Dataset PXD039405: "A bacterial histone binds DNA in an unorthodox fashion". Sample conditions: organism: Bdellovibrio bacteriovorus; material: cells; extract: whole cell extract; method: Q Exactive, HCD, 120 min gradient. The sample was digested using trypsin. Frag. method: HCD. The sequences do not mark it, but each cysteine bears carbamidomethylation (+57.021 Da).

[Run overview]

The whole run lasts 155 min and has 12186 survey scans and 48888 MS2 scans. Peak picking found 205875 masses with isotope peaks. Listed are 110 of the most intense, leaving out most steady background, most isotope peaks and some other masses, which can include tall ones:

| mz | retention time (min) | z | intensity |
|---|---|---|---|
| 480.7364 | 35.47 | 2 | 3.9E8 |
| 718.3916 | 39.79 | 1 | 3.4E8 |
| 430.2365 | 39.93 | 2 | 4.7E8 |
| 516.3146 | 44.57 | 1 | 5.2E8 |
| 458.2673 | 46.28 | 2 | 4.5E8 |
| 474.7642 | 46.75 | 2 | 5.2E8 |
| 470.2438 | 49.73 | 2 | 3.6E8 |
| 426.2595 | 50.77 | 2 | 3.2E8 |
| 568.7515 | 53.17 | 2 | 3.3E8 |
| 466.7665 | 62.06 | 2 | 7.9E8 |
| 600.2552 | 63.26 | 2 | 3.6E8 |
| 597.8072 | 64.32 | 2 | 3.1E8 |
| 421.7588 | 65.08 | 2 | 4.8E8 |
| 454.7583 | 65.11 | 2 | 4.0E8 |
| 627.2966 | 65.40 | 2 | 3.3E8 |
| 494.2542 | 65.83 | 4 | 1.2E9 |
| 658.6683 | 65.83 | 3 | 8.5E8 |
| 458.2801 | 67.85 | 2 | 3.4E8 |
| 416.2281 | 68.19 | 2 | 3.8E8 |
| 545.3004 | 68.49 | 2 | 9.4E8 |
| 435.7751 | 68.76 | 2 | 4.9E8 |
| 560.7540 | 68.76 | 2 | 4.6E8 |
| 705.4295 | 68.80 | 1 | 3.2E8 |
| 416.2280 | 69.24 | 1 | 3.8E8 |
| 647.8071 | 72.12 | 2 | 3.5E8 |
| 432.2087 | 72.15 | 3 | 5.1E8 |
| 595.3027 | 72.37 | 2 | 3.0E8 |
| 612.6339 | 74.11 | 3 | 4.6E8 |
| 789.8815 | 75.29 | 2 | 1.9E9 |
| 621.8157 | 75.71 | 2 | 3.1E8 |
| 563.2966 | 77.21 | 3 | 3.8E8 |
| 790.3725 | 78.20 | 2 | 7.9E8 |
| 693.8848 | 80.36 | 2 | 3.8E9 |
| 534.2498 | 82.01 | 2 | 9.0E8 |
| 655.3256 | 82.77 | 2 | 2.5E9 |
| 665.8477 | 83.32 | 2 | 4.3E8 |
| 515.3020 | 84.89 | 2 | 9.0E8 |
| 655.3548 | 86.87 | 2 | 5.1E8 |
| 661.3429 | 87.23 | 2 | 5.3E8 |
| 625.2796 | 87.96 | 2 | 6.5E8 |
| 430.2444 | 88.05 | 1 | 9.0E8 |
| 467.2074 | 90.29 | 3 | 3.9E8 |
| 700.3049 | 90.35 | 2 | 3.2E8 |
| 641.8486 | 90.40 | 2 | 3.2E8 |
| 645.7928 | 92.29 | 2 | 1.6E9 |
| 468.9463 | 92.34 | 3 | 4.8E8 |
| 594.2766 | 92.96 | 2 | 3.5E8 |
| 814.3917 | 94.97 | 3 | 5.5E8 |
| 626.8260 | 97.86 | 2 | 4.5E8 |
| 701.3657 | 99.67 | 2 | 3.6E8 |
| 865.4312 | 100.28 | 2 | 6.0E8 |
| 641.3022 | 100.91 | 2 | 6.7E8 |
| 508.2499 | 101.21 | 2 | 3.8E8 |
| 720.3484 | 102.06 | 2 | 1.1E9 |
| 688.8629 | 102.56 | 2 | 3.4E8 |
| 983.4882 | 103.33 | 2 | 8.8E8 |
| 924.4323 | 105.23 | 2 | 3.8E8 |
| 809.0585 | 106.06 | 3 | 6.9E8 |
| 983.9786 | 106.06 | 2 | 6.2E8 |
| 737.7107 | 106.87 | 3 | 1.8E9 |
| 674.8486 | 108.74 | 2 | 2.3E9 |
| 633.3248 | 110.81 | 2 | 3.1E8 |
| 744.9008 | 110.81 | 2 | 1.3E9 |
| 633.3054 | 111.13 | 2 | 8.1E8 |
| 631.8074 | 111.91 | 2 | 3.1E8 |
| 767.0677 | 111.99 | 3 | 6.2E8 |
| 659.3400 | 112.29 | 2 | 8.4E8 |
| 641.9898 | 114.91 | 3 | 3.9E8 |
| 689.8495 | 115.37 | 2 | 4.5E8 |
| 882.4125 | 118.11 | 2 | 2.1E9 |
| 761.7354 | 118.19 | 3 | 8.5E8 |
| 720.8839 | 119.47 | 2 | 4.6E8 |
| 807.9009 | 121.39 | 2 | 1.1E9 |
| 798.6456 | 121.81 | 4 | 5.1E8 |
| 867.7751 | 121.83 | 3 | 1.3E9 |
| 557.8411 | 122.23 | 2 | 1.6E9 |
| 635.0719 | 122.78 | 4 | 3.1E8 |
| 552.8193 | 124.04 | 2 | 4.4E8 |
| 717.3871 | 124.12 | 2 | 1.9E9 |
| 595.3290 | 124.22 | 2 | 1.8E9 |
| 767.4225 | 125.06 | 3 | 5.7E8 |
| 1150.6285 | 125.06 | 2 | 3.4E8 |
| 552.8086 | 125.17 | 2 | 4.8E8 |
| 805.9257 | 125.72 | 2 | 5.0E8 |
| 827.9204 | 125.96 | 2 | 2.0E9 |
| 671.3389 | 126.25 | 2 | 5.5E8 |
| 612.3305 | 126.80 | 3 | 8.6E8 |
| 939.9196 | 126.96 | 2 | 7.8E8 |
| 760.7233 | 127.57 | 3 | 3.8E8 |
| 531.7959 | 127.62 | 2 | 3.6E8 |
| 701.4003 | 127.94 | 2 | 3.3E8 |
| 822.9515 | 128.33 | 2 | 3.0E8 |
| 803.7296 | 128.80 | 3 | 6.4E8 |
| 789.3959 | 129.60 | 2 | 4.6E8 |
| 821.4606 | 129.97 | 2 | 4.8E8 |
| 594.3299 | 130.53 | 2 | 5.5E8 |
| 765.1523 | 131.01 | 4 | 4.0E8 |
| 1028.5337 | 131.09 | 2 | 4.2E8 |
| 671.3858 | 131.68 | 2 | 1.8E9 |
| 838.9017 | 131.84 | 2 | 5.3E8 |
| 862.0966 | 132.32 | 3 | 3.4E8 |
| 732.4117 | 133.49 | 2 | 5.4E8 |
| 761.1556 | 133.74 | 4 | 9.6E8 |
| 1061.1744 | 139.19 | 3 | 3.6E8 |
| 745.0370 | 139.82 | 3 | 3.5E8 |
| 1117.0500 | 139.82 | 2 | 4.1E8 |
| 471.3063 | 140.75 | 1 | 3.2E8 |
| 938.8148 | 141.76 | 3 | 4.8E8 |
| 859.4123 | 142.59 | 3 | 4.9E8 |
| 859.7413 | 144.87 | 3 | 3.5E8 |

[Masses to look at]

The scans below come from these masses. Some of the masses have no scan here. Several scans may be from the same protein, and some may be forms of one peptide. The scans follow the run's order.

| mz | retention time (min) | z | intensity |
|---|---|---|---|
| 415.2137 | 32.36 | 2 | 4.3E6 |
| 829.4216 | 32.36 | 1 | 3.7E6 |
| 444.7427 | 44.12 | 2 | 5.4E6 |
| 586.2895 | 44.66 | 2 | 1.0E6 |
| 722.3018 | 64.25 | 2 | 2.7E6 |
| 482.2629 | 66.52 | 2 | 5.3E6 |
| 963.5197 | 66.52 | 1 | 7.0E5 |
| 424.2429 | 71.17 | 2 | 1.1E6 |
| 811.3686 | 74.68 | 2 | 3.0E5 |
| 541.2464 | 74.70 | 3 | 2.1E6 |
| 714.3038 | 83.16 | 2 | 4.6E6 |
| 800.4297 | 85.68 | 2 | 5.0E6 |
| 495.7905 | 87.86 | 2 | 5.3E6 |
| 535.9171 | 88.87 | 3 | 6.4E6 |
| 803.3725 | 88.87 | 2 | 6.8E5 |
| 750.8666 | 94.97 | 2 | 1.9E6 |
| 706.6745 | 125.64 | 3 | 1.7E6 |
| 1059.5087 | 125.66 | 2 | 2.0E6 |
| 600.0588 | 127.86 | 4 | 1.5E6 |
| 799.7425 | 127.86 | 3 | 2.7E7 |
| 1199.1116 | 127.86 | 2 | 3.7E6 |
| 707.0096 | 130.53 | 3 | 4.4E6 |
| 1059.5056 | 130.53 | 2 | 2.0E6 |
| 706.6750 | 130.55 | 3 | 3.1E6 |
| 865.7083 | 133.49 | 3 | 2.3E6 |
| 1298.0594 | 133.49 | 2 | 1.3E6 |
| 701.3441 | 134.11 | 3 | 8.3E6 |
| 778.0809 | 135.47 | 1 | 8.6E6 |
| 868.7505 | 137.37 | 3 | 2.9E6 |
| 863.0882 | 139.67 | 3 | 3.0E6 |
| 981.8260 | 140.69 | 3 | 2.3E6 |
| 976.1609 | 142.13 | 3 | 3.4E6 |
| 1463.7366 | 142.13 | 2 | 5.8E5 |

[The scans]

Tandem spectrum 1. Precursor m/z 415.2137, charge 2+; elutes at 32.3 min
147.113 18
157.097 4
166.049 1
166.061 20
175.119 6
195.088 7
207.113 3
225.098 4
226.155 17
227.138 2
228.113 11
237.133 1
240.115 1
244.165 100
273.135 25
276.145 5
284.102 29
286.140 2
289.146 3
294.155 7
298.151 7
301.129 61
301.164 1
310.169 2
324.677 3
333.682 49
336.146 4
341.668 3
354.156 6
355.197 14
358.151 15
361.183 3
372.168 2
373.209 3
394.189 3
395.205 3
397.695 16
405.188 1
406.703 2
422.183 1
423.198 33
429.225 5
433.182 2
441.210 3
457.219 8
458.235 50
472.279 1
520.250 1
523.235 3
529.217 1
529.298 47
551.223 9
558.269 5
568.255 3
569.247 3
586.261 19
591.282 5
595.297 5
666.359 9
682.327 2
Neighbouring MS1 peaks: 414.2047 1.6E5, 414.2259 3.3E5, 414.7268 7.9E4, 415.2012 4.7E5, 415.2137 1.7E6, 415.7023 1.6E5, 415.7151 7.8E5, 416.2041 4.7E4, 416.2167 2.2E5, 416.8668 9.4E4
Marked peaks:
244.17,y2
301.13,b2
333.68,y6 2+
529.30,y5
423.20,int HGVE
273.14,a2
586.26,b5
147.11,y1
226.16,y2-H2O
358.15,b3
355.20,y3-H2O
666.36,y6
457.22,b4
294.16,int HGV
195.09,int HG
429.23,a4
558.27,a5
157.10,int GV
373.21,y3
568.26,b5-H2O
324.68,y6-H2O 2+
227.14,y2-NH3
286.14,int GVE
406.70,parent-NH3 2+
472.28,y4
Candidate peptides:
* YHGVEPK, 99%
Source protein: Aminopeptidase N (pepN, Q6MK88)

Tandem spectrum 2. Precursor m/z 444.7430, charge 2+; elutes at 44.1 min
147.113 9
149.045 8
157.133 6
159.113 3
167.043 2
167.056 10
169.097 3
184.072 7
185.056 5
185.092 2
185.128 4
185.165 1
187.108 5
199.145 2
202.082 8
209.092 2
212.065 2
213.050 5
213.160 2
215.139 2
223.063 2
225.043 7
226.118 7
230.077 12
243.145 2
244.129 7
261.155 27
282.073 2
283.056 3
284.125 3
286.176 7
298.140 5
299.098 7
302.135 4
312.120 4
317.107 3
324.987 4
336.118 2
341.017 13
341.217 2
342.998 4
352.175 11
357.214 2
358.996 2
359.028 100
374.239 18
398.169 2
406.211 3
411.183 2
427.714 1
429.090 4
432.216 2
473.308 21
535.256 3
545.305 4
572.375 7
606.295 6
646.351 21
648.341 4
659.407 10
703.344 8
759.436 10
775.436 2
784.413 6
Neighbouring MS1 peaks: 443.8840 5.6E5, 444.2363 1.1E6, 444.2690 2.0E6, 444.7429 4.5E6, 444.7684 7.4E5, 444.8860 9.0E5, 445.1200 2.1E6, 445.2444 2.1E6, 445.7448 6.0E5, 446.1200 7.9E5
Marked peaks:
261.16,y2
473.31,y4
374.24,y3
230.08,b2
659.41,y6
147.11,y1
202.08,a2
299.10,b3-H2O
286.18,int SVV
244.13,y2-NH3
572.38,y5
213.05,b2-NH3
302.14,int DSV
284.13,int DSV-H2O
317.11,b3
398.17,b4-H2O
357.21,y3-NH3
212.07,b2-H2O
243.15,y2-H2O
Candidate peptides:
* NDSVVINK, 70%
* NDSVVLNK, 25%
The I/L forms fit the peaks equally well.
Source protein: Aminopeptidase N (pepN, Q6MK88)

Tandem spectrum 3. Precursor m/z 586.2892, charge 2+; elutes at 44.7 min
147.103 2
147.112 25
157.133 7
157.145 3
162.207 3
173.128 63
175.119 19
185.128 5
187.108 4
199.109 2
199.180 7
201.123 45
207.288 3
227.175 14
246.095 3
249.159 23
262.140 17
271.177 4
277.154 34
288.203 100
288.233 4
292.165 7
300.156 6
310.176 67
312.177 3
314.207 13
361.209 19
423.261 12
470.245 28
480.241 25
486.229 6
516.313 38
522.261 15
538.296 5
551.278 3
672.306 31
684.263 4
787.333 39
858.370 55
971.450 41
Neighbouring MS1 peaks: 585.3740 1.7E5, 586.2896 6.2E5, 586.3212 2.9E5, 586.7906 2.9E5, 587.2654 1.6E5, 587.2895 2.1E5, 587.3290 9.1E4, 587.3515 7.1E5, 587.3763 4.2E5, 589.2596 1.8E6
Marked peaks:
173.13,a2
858.37,y8
201.12,b2
971.45,y9
787.33,y7
672.31,y6
470.25,y4
175.12,y1
227.18,int IL
314.21,b3
157.13,int LA-CO
199.18,int IL-CO
486.23,y9 2+
300.16,int LAD
185.13,int LA
312.18,y2
Candidate peptides:
* SILADSDSAHR, 99%
Source protein: Aminopeptidase N (pepN, Q6MK88)

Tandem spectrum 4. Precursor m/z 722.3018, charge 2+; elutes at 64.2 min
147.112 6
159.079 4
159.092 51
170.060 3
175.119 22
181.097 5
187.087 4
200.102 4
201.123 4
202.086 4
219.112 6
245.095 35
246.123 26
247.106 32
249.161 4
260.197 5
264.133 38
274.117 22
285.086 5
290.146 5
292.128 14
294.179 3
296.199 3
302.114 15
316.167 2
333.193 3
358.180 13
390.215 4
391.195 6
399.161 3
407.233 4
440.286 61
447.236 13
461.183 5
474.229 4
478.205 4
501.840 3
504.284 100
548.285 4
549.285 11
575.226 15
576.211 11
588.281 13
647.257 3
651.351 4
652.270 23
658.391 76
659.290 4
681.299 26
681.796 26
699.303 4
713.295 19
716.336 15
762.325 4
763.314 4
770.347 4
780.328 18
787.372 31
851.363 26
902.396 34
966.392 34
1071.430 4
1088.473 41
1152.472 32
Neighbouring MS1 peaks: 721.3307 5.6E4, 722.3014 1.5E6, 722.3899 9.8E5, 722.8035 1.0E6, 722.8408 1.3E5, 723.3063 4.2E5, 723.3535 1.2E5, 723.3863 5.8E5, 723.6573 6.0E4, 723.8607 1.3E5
Marked peaks:
159.09,Imm-W
1088.47,y9-CH4SO
264.13,a2
966.39,y8
902.40,y8-CH4SO
1152.47,y9
787.37,y7-CH4SO
851.36,y7
652.27,y5
274.12,b2-H2O
175.12,y1
713.30,parent-H2O 2+
780.33,y6
575.23,b4-H2O
292.13,b2
576.21,b4-NH3
391.20,y3
461.18,b3-NH3
290.15,y2
478.21,b3
762.33,y6-H2O
474.23,y4-CH4SO
Candidate peptides:
* QYWDAQNM[Oxidation]TDR, 99%
Source protein: Aminopeptidase N (pepN, Q6MK88)

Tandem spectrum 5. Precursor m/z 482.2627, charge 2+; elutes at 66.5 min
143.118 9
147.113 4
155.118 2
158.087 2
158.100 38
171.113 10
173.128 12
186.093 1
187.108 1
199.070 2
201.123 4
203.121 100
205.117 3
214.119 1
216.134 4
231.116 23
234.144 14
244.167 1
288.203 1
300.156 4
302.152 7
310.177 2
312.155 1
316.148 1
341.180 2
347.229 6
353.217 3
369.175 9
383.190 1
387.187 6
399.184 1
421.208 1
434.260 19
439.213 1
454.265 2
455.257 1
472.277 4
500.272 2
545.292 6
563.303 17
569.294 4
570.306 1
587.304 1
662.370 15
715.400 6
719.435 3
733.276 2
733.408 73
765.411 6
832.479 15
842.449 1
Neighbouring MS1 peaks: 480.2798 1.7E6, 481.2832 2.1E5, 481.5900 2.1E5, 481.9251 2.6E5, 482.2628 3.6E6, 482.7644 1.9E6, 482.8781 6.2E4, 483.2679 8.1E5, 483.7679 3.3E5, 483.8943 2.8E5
Marked peaks:
203.12,a2
733.41,y7
231.12,b2
434.26,y4
563.30,y5
662.37,y6
832.48,y8
234.14,y2
173.13,int SL-CO
171.11,int VA
143.12,int VA-CO
302.15,b3
347.23,y3
387.19,int AVES
715.40,y7-H2O
545.29,y5-H2O
300.16,int AVE
147.11,y1
201.12,int SL
216.13,y2-H2O
316.15,int VES
Candidate peptides:
* MVAVESLSK, 99%
Source protein: Aminopeptidase N (pepN, Q6MK88)

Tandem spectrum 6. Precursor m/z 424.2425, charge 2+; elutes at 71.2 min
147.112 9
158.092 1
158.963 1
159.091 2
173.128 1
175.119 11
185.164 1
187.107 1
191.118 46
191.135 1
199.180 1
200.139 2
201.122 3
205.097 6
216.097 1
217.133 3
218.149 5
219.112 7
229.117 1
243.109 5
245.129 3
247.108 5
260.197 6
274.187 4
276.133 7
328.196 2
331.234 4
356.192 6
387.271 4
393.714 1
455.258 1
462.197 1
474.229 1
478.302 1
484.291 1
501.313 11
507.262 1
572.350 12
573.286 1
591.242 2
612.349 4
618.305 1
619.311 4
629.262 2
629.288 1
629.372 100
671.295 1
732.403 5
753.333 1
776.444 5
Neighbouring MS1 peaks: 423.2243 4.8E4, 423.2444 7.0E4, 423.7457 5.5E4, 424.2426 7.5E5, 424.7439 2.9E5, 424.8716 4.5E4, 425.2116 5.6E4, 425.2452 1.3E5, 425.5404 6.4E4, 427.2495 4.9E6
Marked peaks:
629.37,y6
191.12,a2
572.35,y5
175.12,y1
501.31,y4
219.11,b2
276.13,b3
205.10,int FG
356.19,int GANI
243.11,int GAN
776.44,y7
274.19,y2
612.35,y6-NH3
387.27,y3
158.09,y1-NH3
484.29,y4-NH3
Candidate peptides:
* AFGANIVR, 50%
* AFGANLVR, 50%
The I/L forms fit the peaks equally well.
Source protein: Aminopeptidase N (pepN, Q6MK88)

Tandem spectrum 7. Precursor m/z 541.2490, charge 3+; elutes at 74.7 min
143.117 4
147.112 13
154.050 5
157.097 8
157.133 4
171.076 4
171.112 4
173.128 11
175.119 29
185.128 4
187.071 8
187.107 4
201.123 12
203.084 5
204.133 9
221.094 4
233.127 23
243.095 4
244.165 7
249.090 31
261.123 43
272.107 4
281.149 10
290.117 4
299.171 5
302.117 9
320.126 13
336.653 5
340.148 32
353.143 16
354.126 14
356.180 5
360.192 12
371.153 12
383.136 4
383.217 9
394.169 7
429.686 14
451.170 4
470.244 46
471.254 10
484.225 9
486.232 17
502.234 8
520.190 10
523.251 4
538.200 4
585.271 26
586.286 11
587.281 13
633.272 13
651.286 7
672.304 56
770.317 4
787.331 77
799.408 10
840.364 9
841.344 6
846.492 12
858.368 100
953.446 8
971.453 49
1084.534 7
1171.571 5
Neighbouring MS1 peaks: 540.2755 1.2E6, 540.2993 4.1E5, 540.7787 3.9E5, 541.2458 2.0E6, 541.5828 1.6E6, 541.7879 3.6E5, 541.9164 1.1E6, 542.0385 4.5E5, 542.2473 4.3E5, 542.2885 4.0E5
Compared with scan 3, this peptide measures about 450.16 Da heavier. The peaks in common include scan 3's y1, y4, y6, y7, y8, y9 and y9 2+. Moved by the same mass: that scan's b2 to 651.29 (b6 here).
Marked peaks:
858.37,y8
787.33,y7
672.30,y6
971.45,y9
470.24,y4
249.09,b2
175.12,y1
585.27,y5
486.23,y9 2+
429.69,y8 2+
587.28,b6-CH4SO
320.13,b3
633.27,b6-H2O
201.12,int SI
173.13,int SI-CO
586.29,y11 2+
520.19,b5-H2O
302.12,b3-H2O
383.22,y3
840.36,y8-H2O
187.07,int AD
953.45,y9-H2O
651.29,b6
1084.53,y10
394.17,y7 2+
841.34,y8-NH3
336.65,y6 2+
203.08,int AM
1171.57,y11
538.20,b5
272.11,int AMS-H2O
221.09,a2
157.13,int LA-CO
185.13,int LA
451.17,b4
770.32,y7-NH3
290.12,int AMS
Candidate peptides:
* M[Oxidation]TAMSILADSDSAHR, 99%
Source protein: Aminopeptidase N (pepN, Q6MK88)

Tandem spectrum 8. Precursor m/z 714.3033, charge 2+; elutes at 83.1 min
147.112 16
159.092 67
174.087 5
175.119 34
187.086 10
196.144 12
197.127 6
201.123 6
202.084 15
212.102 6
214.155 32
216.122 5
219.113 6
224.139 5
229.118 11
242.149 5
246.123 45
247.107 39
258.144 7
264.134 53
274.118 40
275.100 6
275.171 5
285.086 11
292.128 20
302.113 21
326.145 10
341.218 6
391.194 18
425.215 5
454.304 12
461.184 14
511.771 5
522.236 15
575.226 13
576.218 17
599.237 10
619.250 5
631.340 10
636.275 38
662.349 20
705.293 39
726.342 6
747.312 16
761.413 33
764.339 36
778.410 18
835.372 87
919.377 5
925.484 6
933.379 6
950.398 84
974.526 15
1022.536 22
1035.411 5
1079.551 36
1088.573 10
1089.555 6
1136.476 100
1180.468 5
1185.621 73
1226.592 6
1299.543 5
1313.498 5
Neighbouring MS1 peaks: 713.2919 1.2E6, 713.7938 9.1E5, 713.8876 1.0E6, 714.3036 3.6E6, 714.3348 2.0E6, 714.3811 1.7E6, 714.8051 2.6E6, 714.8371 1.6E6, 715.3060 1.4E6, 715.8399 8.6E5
Relative to scan 4, the neutral mass is about 16.00 Da lighter. Recurring here: scan 4's b2, y1 and y3. Shifted by that mass: scan 4's y5 to 636.28, y6 to 764.34, y7 to 835.37, y8 to 950.40, y9 to 1136.48.
Marked peaks:
1136.48,y9
835.37,y7
950.40,y8
159.09,Imm-W
264.13,a2
274.12,b2-H2O
705.29,parent-H2O 2+
636.28,y5
764.34,y6
175.12,y1
302.11,int WD
292.13,b2
391.19,y3
747.31,y6-NH3
522.24,y4
461.18,b3-NH3
575.23,b4-H2O
933.38,y8-NH3
275.10,b2-NH3
619.25,y5-NH3
1299.54,y10
Candidate peptides:
* QYWDAQNMTDR, 99%
Source protein: Aminopeptidase N (pepN, Q6MK88)

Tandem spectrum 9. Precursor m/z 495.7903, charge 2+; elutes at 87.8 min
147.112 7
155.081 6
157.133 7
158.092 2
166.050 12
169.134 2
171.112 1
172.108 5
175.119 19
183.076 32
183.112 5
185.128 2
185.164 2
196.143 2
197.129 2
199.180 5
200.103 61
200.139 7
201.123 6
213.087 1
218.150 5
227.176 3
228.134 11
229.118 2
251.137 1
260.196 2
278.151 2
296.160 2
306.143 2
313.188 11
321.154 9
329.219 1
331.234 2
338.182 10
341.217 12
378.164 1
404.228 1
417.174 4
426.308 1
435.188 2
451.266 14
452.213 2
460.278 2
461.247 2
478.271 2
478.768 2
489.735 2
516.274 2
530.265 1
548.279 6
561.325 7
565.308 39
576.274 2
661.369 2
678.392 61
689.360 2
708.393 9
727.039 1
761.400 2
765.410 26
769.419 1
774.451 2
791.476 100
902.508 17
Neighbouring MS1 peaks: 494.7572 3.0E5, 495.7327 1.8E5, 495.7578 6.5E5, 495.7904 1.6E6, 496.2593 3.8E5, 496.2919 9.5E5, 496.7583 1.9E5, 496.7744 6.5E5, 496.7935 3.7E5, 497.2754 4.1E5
Marked peaks:
791.48,y6
678.39,y5
200.10,b2
565.31,y4
183.08,b2-NH3
175.12,y1
902.51,y7-NH3
451.27,y3
341.22,int LLN
313.19,b3
338.18,y2
321.15,y2-NH3
548.28,y4-NH3
199.18,int LL-CO
172.11,a2
227.18,int LL
158.09,y1-NH3
661.37,y5-NH3
774.45,y6-NH3
296.16,b3-NH3
Candidate peptides:
* AQLLNIYR, 99%
Source protein: Aminopeptidase N (pepN, Q6MK88)
Probable second peptide in the scan: GGLGFTEIAK (2+, m/z 496.77): y1 147.11, y2 218.15, b3 228.13, y3 331.23, y4 460.28, y5 561.33, y6 708.39, y7 765.41

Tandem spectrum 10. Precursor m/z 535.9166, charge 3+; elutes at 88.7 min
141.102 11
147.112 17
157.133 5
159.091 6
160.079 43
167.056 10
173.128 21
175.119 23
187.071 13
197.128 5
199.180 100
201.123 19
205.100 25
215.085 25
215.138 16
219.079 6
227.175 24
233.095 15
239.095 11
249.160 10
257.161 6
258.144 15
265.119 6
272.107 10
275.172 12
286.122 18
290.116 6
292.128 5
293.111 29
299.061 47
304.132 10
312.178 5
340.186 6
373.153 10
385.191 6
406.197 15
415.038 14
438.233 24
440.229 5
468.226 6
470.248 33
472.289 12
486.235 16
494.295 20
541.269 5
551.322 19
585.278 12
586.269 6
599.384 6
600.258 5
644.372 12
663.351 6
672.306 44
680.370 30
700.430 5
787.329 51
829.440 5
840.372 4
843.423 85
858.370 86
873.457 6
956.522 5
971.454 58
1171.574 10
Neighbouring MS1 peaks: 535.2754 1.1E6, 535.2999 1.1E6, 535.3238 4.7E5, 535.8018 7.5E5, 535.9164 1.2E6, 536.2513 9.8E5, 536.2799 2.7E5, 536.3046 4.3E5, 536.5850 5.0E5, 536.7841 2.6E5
Compared with scan 7, the neutral mass is about 16.00 Da lighter. The peaks in common include scan 7's y4, y5, y6, y7, y8, y9, y9 2+ and y11. Moved by the same mass: that scan's b2 to 233.10, b3 to 304.13.
Marked peaks:
858.37,y8
971.45,y9
787.33,y7
672.31,y6
470.25,y4
215.09,b2-H2O
205.10,a2
175.12,y1
286.12,b3-H2O
486.24,y9 2+
233.10,b2
585.28,y5
1171.57,y11
272.11,int AMS-H2O
304.13,b3
290.12,int AMS
312.18,y2
Candidate peptides:
* MTAMSILADSDSAHR, 99%
Source protein: Aminopeptidase N (pepN, Q6MK88)

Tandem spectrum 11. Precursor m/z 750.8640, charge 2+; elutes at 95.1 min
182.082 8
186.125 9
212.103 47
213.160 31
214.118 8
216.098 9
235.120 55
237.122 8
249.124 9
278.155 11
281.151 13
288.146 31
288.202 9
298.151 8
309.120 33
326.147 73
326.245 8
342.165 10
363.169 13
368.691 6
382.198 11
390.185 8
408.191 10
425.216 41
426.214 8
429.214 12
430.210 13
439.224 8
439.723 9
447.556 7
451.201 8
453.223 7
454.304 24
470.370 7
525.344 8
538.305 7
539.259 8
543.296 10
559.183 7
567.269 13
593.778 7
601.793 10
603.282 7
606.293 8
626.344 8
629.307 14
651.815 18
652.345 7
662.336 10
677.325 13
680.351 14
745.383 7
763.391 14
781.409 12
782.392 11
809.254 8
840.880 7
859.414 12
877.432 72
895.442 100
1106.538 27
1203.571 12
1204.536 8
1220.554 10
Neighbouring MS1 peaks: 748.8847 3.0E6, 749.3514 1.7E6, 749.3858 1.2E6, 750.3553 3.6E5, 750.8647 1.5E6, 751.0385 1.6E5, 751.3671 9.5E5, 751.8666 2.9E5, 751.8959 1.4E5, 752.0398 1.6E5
Marked peaks:
895.44,b8
326.15,int NPN
877.43,b8-H2O
235.12,b2
212.10,int NP
425.22,int PNNV
288.15,b3-H2O
1106.54,b10
651.82,b12-NH3 2+
680.35,b6
763.39,b7-H2O
567.27,b5
430.21,int PAFN
281.15,y2
781.41,b7
1203.57,b11-NH3
382.20,b7-H2O 2+
543.30,int PAFNI
601.79,b11-H2O 2+
662.34,b6-H2O
439.72,b8-H2O 2+ 13C
186.13,int NV-CO
216.10,int TN
439.22,b8-H2O 2+
606.29,y5
182.08,y1
214.12,int NV
453.22,b4
Candidate peptides:
* HPAFNITNPNNVY, 99%
Source protein: Aminopeptidase N (pepN, Q6MK88)

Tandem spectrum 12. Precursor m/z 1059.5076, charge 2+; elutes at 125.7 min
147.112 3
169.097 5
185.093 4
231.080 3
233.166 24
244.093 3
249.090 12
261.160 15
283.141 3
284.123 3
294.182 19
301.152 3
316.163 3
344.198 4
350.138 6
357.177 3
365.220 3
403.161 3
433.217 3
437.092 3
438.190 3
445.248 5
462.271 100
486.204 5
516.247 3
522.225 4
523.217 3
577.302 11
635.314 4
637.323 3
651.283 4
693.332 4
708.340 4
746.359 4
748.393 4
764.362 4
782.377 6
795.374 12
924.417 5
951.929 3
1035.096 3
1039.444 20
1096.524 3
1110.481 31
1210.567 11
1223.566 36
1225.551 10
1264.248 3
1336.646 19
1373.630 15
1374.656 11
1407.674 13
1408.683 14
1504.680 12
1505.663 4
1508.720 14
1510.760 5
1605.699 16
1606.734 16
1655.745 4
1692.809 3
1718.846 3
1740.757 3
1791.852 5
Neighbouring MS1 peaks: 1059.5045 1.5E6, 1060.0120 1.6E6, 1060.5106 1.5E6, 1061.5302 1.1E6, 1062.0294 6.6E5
Marked peaks:
462.27,y4
1223.57,y11
1110.48,y10
233.17,a2
1039.44,y9
294.18,y2
1336.65,y12
261.16,b2
1408.68,y13 13C
1508.72,y14
1407.67,y13
795.37,y7
249.09,int TM[Oxidation]
577.30,y5
350.14,int TTM[Oxidation]
782.38,b7
169.10,int PA
445.25,b4-H2O
924.42,y8
344.20,b3-H2O
746.36,y14-NH3 2+
764.36,b7-H2O
693.33,b6-H2O
708.34,y6
231.08,int TM[Oxidation]-H2O
365.22,y3
1692.81,y16-CH4SO
147.11,y1
284.12,int DPA
Candidate peptides:
* FITTM[Oxidation]TAILADESMDPAFK, 99%
Source protein: Aminopeptidase N (pepN, Q6MK88)

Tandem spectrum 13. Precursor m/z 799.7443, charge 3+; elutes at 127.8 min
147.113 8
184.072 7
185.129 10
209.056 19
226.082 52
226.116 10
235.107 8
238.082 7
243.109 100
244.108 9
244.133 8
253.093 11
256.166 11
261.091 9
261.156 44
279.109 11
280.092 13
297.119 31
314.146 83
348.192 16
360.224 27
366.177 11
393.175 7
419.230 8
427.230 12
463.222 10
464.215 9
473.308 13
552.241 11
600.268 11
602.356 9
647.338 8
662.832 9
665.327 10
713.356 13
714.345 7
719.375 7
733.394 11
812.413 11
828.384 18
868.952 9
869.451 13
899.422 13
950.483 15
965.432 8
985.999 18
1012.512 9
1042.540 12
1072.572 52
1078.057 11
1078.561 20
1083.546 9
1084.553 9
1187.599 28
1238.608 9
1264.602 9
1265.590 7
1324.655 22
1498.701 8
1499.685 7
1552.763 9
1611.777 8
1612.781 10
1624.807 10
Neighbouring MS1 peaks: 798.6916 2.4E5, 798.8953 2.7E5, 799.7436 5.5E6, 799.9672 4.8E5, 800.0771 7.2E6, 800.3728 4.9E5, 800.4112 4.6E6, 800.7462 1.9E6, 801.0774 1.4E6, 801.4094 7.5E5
Marked peaks:
243.11,b2
314.15,b3
1072.57,y9
226.08,b2-NH3
261.16,y2
297.12,b3-NH3
1187.60,y10
360.22,y3
1324.66,y11
1078.56,y19 2+ 13C
986.00,y17 2+
348.19,int LAY
950.48,y16 2+
869.45,y15 2+ 13C
473.31,y4
713.36,int PEIMEI
1042.54,y18 2+
427.23,b4
1078.06,y19 2+
733.39,y6
366.18,int DLH
812.41,y14 2+
253.09,int HD
256.17,int ALA
600.27,int PEIME
185.13,int AL
463.22,int YLAD
662.83,y11 2+
1552.76,y13
602.36,y5
868.95,y15 2+
261.09,int ME
419.23,int ALAY
147.11,y1
235.11,int AY
719.38,y12 2+
Candidate peptides:
* NQALAYLADLHDPEIMEIVNK, 99%
Source protein: Aminopeptidase N (pepN, Q6MK88)

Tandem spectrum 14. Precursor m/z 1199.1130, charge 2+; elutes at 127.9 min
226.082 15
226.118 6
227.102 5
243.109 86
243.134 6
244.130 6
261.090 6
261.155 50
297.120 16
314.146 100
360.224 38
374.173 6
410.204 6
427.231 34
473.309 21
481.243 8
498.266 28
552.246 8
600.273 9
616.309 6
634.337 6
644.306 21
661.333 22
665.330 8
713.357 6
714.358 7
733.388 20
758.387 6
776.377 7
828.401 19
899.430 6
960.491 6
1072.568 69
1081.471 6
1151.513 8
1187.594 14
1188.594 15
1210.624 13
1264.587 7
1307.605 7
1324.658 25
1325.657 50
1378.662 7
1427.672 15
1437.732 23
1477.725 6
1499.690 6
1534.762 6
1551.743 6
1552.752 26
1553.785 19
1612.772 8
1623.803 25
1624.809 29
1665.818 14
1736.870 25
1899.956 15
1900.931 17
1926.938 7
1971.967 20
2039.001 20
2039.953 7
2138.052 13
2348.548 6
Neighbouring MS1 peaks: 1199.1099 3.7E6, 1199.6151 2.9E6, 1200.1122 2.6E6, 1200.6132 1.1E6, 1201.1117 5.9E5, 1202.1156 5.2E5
The same neutral mass as scan 13, in a different charge state and at about the same time. Recurring here: that scan's y2, y3, y4, y6, y9, y10, y11 and y13.
Marked peaks:
314.15,b3
243.11,b2
1072.57,y9
1325.66,b12
261.16,y2
360.22,y3
427.23,b4
1624.81,y14 13C
498.27,b5
1552.75,y13
1324.66,y11
1623.80,y14
1736.87,y15
1437.73,y12
661.33,b6
473.31,y4
644.31,b6-NH3
733.39,y6
297.12,b3-NH3
1899.96,y16
226.08,b2-NH3
1188.59,y10 13C
1187.59,y10
1210.62,b11
2138.05,y19-NH3
600.27,int PEIME
481.24,b5-NH3
776.38,b14 2+
244.13,y2-NH3
960.49,b9
374.17,int EIM
410.20,b4-NH3
1551.74,b14
713.36,int PEIMEI
261.09,int ME
1534.76,y13-H2O
243.13,int EI
227.10,int PE
Candidate peptides:
* NQALAYLADLHDPEIMEIVNK, 99%
Source protein: Aminopeptidase N (pepN, Q6MK88)

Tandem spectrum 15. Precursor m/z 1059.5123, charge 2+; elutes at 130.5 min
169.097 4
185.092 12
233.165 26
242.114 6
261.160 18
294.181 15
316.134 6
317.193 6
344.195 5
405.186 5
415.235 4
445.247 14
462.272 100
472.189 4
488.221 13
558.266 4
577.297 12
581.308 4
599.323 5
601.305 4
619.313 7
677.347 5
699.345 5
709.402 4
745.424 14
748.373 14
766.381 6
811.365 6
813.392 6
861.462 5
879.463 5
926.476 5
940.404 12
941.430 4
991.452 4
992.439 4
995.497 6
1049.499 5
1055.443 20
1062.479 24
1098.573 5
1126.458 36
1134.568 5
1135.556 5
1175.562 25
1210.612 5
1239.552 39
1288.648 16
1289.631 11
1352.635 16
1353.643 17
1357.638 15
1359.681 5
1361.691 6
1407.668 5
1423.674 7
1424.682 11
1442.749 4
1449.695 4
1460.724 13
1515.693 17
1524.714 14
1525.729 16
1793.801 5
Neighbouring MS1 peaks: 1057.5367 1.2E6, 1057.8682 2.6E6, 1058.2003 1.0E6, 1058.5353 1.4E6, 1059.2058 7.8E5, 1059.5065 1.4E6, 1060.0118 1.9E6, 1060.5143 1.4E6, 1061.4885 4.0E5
The same precursor as scan 12, but 5 min later. A modification may sit on another residue here, which would move the fragments between the two sites. Recurring here: scan 12's b2, y2, y4 and y5.
Marked peaks:
462.27,y4
1239.55,y11
1126.46,y10
233.17,a2
1175.56,y11-CH4SO
1062.48,y10-CH4SO
1055.44,y9
261.16,b2
1353.64,y12 13C
1525.73,y14 13C
1352.64,y12
1288.65,y12-CH4SO
294.18,y2
748.37,b7-H2O
1524.71,y14
445.25,b4-H2O
1460.72,y14-CH4SO
940.40,y8
577.30,y5
1424.68,y13 13C
1289.63,b12-H2O
1423.67,y13
811.37,y7
766.38,b7
1359.68,y13-CH4SO
344.20,b3-H2O
879.46,b8
861.46,b8-H2O
169.10,int PA
Candidate peptides:
* FITTMTAILADESM[Oxidation]DPAFK, 99%
Source protein: Aminopeptidase N (pepN, Q6MK88)

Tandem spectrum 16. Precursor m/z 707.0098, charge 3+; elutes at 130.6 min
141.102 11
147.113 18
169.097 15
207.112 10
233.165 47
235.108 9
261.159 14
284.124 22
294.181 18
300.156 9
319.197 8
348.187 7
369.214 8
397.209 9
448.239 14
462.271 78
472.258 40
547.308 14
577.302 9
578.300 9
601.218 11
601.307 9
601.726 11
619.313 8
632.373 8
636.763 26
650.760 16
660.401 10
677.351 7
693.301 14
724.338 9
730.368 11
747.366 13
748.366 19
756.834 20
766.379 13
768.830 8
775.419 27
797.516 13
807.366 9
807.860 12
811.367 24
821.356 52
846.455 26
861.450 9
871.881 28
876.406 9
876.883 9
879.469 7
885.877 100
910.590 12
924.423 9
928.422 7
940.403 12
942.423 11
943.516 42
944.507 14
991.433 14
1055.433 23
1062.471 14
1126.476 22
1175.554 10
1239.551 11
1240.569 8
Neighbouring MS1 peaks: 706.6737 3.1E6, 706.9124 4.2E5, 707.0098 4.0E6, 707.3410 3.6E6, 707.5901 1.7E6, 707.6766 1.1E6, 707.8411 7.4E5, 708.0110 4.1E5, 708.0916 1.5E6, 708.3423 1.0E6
Marked peaks:
462.27,y4
233.17,a2
811.37,y7
1055.43,y9
1126.48,y10
284.12,int DPA
748.37,b7-H2O
294.18,y2
147.11,y1
261.16,b2
991.43,y9-CH4SO
1062.47,y10-CH4SO
766.38,b7
747.37,y7-CH4SO
940.40,y8
1239.55,y11
1175.55,y11-CH4SO
300.16,int LAD
578.30,y5 13C
861.45,b8-H2O
577.30,y5
724.34,y6
876.41,y8-CH4SO
879.47,b8
348.19,y3-NH3
Candidate peptides:
* FITTMTAILADESM[Oxidation]DPAFK picked at isotope +1, 99%
Source protein: Aminopeptidase N (pepN, Q6MK88)

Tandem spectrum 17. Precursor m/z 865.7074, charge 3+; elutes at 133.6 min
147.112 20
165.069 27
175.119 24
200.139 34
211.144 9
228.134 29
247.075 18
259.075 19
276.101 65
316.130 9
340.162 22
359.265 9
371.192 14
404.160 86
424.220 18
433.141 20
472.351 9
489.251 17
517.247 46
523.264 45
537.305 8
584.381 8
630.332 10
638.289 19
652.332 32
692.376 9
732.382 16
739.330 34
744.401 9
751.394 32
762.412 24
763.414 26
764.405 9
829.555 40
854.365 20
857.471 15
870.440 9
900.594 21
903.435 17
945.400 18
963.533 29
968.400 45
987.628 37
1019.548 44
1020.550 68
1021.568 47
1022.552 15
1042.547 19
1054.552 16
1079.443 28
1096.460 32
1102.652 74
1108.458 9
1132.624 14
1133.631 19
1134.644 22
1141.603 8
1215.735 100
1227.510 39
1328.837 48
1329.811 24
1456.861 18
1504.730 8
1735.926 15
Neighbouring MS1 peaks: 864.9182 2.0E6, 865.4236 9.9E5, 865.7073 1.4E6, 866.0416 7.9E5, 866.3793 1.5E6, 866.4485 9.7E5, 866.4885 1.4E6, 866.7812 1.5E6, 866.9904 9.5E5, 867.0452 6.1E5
Marked peaks:
523.26,y4
968.40,y8
1227.51,y10
739.33,y6
1096.46,y9
1079.44,y9-NH3
175.12,y1
854.37,y7
638.29,y5
945.40,b8
1108.46,b9
316.13,b2
Candidate peptides:
* WEASENDLYFLMQNDTDSFNR, 99%
Source protein: Aminopeptidase N (pepN, Q6MK88)

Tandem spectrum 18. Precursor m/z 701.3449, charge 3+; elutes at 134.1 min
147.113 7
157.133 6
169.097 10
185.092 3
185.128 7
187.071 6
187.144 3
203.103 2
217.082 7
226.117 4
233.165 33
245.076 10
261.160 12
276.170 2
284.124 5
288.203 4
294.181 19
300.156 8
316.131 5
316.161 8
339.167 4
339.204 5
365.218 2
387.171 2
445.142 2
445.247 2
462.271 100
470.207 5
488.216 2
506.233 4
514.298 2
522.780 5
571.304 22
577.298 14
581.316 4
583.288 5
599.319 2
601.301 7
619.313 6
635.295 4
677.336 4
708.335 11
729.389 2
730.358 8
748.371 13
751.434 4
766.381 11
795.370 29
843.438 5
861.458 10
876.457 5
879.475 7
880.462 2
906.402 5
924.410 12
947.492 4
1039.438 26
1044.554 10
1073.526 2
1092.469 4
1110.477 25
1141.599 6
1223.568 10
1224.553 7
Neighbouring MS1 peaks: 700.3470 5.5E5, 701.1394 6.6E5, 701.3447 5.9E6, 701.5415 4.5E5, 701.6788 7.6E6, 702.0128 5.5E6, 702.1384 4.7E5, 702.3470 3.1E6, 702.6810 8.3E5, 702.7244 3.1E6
Relative to scan 12, this peptide measures about 15.99 Da lighter. Recurring here: that scan's y4, y5, y6, y7, y8, y9, y10 and y11. Shifted by that mass: scan 12's b7 to 766.38.
Marked peaks:
462.27,y4
233.17,a2
795.37,y7
1039.44,y9
1110.48,y10
294.18,y2
577.30,y5
748.37,b7-H2O
261.16,b2
924.41,y8
708.34,y6
766.38,b7
1223.57,y11
245.08,int DE
169.10,int PA
861.46,b8-H2O
300.16,int LAD
185.13,int AI
217.08,int ES
147.11,y1
157.13,int AI-CO
187.07,int AD
906.40,y8-H2O
284.12,int DPA
677.34,b6-H2O
1092.47,y10-H2O
185.09,int TT-H2O
203.10,int TT
445.25,b4-H2O
365.22,y3
276.17,y2-H2O
Candidate peptides:
* FITTMTAILADESMDPAFK, 99%
Source protein: Aminopeptidase N (pepN, Q6MK88)

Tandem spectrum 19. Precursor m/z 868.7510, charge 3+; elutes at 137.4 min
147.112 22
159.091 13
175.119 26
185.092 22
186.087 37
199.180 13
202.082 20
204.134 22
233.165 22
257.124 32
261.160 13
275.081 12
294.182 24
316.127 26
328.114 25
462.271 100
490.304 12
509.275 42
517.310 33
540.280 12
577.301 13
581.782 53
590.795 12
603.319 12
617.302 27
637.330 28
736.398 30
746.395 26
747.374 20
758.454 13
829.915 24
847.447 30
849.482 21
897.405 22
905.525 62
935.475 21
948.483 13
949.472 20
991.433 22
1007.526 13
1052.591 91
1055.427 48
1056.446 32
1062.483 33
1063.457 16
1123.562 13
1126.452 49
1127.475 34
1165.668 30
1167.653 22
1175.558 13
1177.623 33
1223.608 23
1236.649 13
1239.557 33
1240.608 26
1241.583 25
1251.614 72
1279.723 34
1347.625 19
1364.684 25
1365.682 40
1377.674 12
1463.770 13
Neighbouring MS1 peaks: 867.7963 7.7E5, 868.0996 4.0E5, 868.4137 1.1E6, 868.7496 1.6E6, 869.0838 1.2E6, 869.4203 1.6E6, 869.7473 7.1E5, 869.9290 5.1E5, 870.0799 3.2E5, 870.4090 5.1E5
Marked peaks:
462.27,y4
1251.61,b11
581.78,b10-H2O 2+
1126.45,y10
1055.43,y9
1365.68,b12 13C
1062.48,b9-NH3
1239.56,y11
847.45,b7
617.30,b11-H2O 2+
746.40,b6
1364.68,b12
294.18,y2
1223.61,a11
147.11,y1
991.43,y9-CH4SO
747.37,y7-CH4SO
577.30,y5
948.48,b8
1175.56,y11-CH4SO
590.80,b10 2+
Candidate peptides:
* VDDRFITTMTAILADESM[Oxidation]DPAFK picked at isotope +1, 99%
Source protein: Aminopeptidase N (pepN, Q6MK88)

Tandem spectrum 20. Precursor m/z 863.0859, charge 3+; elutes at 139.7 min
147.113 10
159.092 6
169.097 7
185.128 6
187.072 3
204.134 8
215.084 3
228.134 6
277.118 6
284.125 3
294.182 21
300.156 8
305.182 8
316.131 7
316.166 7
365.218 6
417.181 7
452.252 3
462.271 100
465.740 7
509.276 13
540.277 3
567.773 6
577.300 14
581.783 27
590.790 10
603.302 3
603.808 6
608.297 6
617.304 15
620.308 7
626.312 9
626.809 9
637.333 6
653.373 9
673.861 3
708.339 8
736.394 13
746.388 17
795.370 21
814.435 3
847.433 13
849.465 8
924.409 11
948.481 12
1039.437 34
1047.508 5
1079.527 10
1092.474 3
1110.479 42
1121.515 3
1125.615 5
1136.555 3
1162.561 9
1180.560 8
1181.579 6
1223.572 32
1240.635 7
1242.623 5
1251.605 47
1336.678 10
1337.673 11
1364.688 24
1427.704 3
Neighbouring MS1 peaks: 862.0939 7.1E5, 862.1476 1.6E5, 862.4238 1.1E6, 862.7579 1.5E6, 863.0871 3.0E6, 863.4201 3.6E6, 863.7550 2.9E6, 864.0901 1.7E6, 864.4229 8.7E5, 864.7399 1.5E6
Compared with scan 18, this peptide measures about 485.22 Da heavier. The peaks in common include scan 18's y4, y5, y6, y7, y8, y9, y10 and y11. Moved by the same mass: scan 18's b2 to 746.39 (b6 here), b7 to 1251.61 (b11 here).
Marked peaks:
462.27,y4
1251.61,b11
1110.48,y10
1039.44,y9
1223.57,y11
581.78,b10-H2O 2+
1364.69,b12
795.37,y7
294.18,y2
746.39,b6
617.30,b11-H2O 2+
577.30,y5
847.43,b7
948.48,b8
924.41,y8
590.79,b10 2+
1079.53,b9
147.11,y1
1162.56,b10-H2O
626.81,b11 2+ 13C
626.31,b11 2+
708.34,y6
300.16,int LAD
1180.56,b10
465.74,b8-H2O 2+
169.10,int PA
316.17,int PAF
185.13,int AI
365.22,y3
284.13,int DPA
1092.47,y10-H2O
187.07,int AD
Candidate peptides:
* VDDRFITTMTAILADESMDPAFK, 99%
Source protein: Aminopeptidase N (pepN, Q6MK88)

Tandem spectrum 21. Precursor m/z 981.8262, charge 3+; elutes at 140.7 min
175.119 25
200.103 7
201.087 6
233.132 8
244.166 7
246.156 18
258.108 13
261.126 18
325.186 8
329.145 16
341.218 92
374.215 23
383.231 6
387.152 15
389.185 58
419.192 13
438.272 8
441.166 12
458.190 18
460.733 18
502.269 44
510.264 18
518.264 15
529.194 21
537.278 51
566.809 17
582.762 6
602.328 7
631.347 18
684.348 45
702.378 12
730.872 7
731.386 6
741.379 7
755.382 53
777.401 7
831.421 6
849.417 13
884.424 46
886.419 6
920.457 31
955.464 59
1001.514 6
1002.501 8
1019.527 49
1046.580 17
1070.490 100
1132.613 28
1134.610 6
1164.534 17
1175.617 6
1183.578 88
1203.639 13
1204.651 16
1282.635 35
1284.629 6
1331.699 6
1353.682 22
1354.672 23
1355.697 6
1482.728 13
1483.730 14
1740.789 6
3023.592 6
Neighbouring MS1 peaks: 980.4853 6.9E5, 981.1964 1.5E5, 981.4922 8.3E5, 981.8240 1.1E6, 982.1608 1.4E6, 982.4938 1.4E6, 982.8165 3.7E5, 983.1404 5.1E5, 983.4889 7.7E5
Marked peaks:
1070.49,y9
1183.58,y10
955.46,y8
389.19,b3
755.38,y6
537.28,y4
1019.53,b9
884.42,y7
684.35,y5
502.27,b4
1282.64,y11
920.46,b8
1132.61,b10
175.12,y1
374.22,y3
1353.68,y12
261.13,b2
631.35,int PSYAVL
458.19,int AQEE
246.16,y2
1204.65,b11 13C
329.15,int AQE
518.26,int PSYAV
387.15,int QEE
1483.73,y13 13C
258.11,int QE
1203.64,b11
849.42,b7
1482.73,y13
419.19,int PSYA
233.13,a2
1002.50,b9-NH3
438.27,b4-CH4SO
325.19,b3-CH4SO
200.10,int AQ
1001.51,b9-H2O
1331.70,b12
201.09,int EA
Candidate peptides:
* M[Oxidation]LQLPSYAVLAQEEAVLDAEAFYQAR picked at isotope +1, 99%
Source protein: Aminopeptidase N (pepN, Q6MK88)

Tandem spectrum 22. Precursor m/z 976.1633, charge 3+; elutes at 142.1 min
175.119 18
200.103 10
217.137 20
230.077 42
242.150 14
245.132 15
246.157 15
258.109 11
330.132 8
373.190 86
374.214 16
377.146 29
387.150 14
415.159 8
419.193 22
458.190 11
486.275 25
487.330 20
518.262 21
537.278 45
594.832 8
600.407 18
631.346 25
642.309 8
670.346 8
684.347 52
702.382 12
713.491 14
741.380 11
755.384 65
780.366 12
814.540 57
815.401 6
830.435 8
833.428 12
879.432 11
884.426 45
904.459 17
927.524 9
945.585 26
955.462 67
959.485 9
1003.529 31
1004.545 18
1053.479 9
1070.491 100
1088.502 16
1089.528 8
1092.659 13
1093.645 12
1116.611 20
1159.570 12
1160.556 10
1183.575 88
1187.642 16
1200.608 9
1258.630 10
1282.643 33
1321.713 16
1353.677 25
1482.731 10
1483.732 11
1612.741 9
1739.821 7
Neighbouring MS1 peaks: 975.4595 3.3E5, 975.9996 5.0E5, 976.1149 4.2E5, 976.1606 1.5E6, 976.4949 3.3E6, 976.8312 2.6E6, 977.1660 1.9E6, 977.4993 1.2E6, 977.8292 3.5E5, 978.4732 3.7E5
Marked peaks:
1070.49,y9
1183.58,y10
373.19,b3
955.46,y8
755.38,y6
684.35,y5
537.28,y4
884.43,y7
1282.64,y11
1003.53,b9
486.28,b4
631.35,int PSYAVL
1353.68,y12
419.19,int PSYA
518.26,int PSYAV
1116.61,b10
217.14,a2
175.12,y1
904.46,b8
1187.64,b11
374.21,y3
246.16,y2
245.13,b2
387.15,int QEE
242.15,int LQ
833.43,b7
458.19,int AQEE
1483.73,y13 13C
258.11,int QE
200.10,int AQ
1482.73,y13
330.13,int EEA
1739.82,y15
Candidate peptides:
* MLQLPSYAVLAQEEAVLDAEAFYQAR, 99%
Source protein: Aminopeptidase N (pepN, Q6MK88)

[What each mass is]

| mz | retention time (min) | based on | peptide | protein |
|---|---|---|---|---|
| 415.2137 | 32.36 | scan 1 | YHGVEPK | pepN |
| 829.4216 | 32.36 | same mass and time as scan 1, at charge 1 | YHGVEPK | pepN |
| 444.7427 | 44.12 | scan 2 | NDSVVINK (I or L uncertain) | pepN |
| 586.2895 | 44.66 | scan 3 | SILADSDSAHR | pepN |
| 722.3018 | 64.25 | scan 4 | QYWDAQNM[Oxidation]TDR | pepN |
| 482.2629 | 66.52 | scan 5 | MVAVESLSK | pepN |
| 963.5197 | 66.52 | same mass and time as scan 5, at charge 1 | MVAVESLSK | pepN |
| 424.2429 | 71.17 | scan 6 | AFGANIVR (I or L uncertain) | pepN |
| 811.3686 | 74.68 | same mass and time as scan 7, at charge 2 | M[Oxidation]TAMSILADSDSAHR | pepN |
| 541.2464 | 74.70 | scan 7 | M[Oxidation]TAMSILADSDSAHR | pepN |
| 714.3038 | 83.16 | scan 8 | QYWDAQNMTDR | pepN |
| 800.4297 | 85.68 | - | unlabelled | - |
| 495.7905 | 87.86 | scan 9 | AQLLNIYR | pepN |
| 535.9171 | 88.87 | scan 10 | MTAMSILADSDSAHR | pepN |
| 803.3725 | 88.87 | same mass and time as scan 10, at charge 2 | MTAMSILADSDSAHR | pepN |
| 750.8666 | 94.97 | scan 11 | HPAFNITNPNNVY | pepN |
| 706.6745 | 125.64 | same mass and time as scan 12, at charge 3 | FITTM[Oxidation]TAILADESMDPAFK | pepN |
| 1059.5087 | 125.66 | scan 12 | FITTM[Oxidation]TAILADESMDPAFK | pepN |
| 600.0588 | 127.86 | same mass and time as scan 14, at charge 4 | NQALAYLADLHDPEIMEIVNK | pepN |
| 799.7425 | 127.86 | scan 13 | NQALAYLADLHDPEIMEIVNK | pepN |
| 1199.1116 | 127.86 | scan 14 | NQALAYLADLHDPEIMEIVNK | pepN |
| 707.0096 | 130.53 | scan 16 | FITTMTAILADESM[Oxidation]DPAFK picked at isotope +1 | pepN |
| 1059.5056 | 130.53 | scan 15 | FITTMTAILADESM[Oxidation]DPAFK | pepN |
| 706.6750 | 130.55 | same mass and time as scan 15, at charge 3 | FITTMTAILADESM[Oxidation]DPAFK | pepN |
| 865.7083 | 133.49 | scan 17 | WEASENDLYFLMQNDTDSFNR | pepN |
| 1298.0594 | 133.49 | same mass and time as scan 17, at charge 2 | WEASENDLYFLMQNDTDSFNR | pepN |
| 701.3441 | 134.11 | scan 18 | FITTMTAILADESMDPAFK | pepN |
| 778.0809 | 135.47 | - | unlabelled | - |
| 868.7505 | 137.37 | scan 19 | VDDRFITTMTAILADESM[Oxidation]DPAFK picked at isotope +1 | pepN |
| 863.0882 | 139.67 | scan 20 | VDDRFITTMTAILADESMDPAFK | pepN |
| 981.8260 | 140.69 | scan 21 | M[Oxidation]LQLPSYAVLAQEEAVLDAEAFYQAR picked at isotope +1 | pepN |
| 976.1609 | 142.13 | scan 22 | MLQLPSYAVLAQEEAVLDAEAFYQAR | pepN |
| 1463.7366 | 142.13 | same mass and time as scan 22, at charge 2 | MLQLPSYAVLAQEEAVLDAEAFYQAR | pepN |

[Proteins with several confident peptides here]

- Scans 1, 2, 3, 4, 5, 6, 7, 8, 9, 10, 11, 12, 13, 14, 15, 16, 17, 18, 19, 20, 21 and 22: 14 peptides of Aminopeptidase N (pepN, Q6MK88). These scans cover residues 546-566, 593-615, 618-643, 656-663, 665-671, 685-731, 744-751, 775-787, 792-799 and 854-862 of its 873 residues.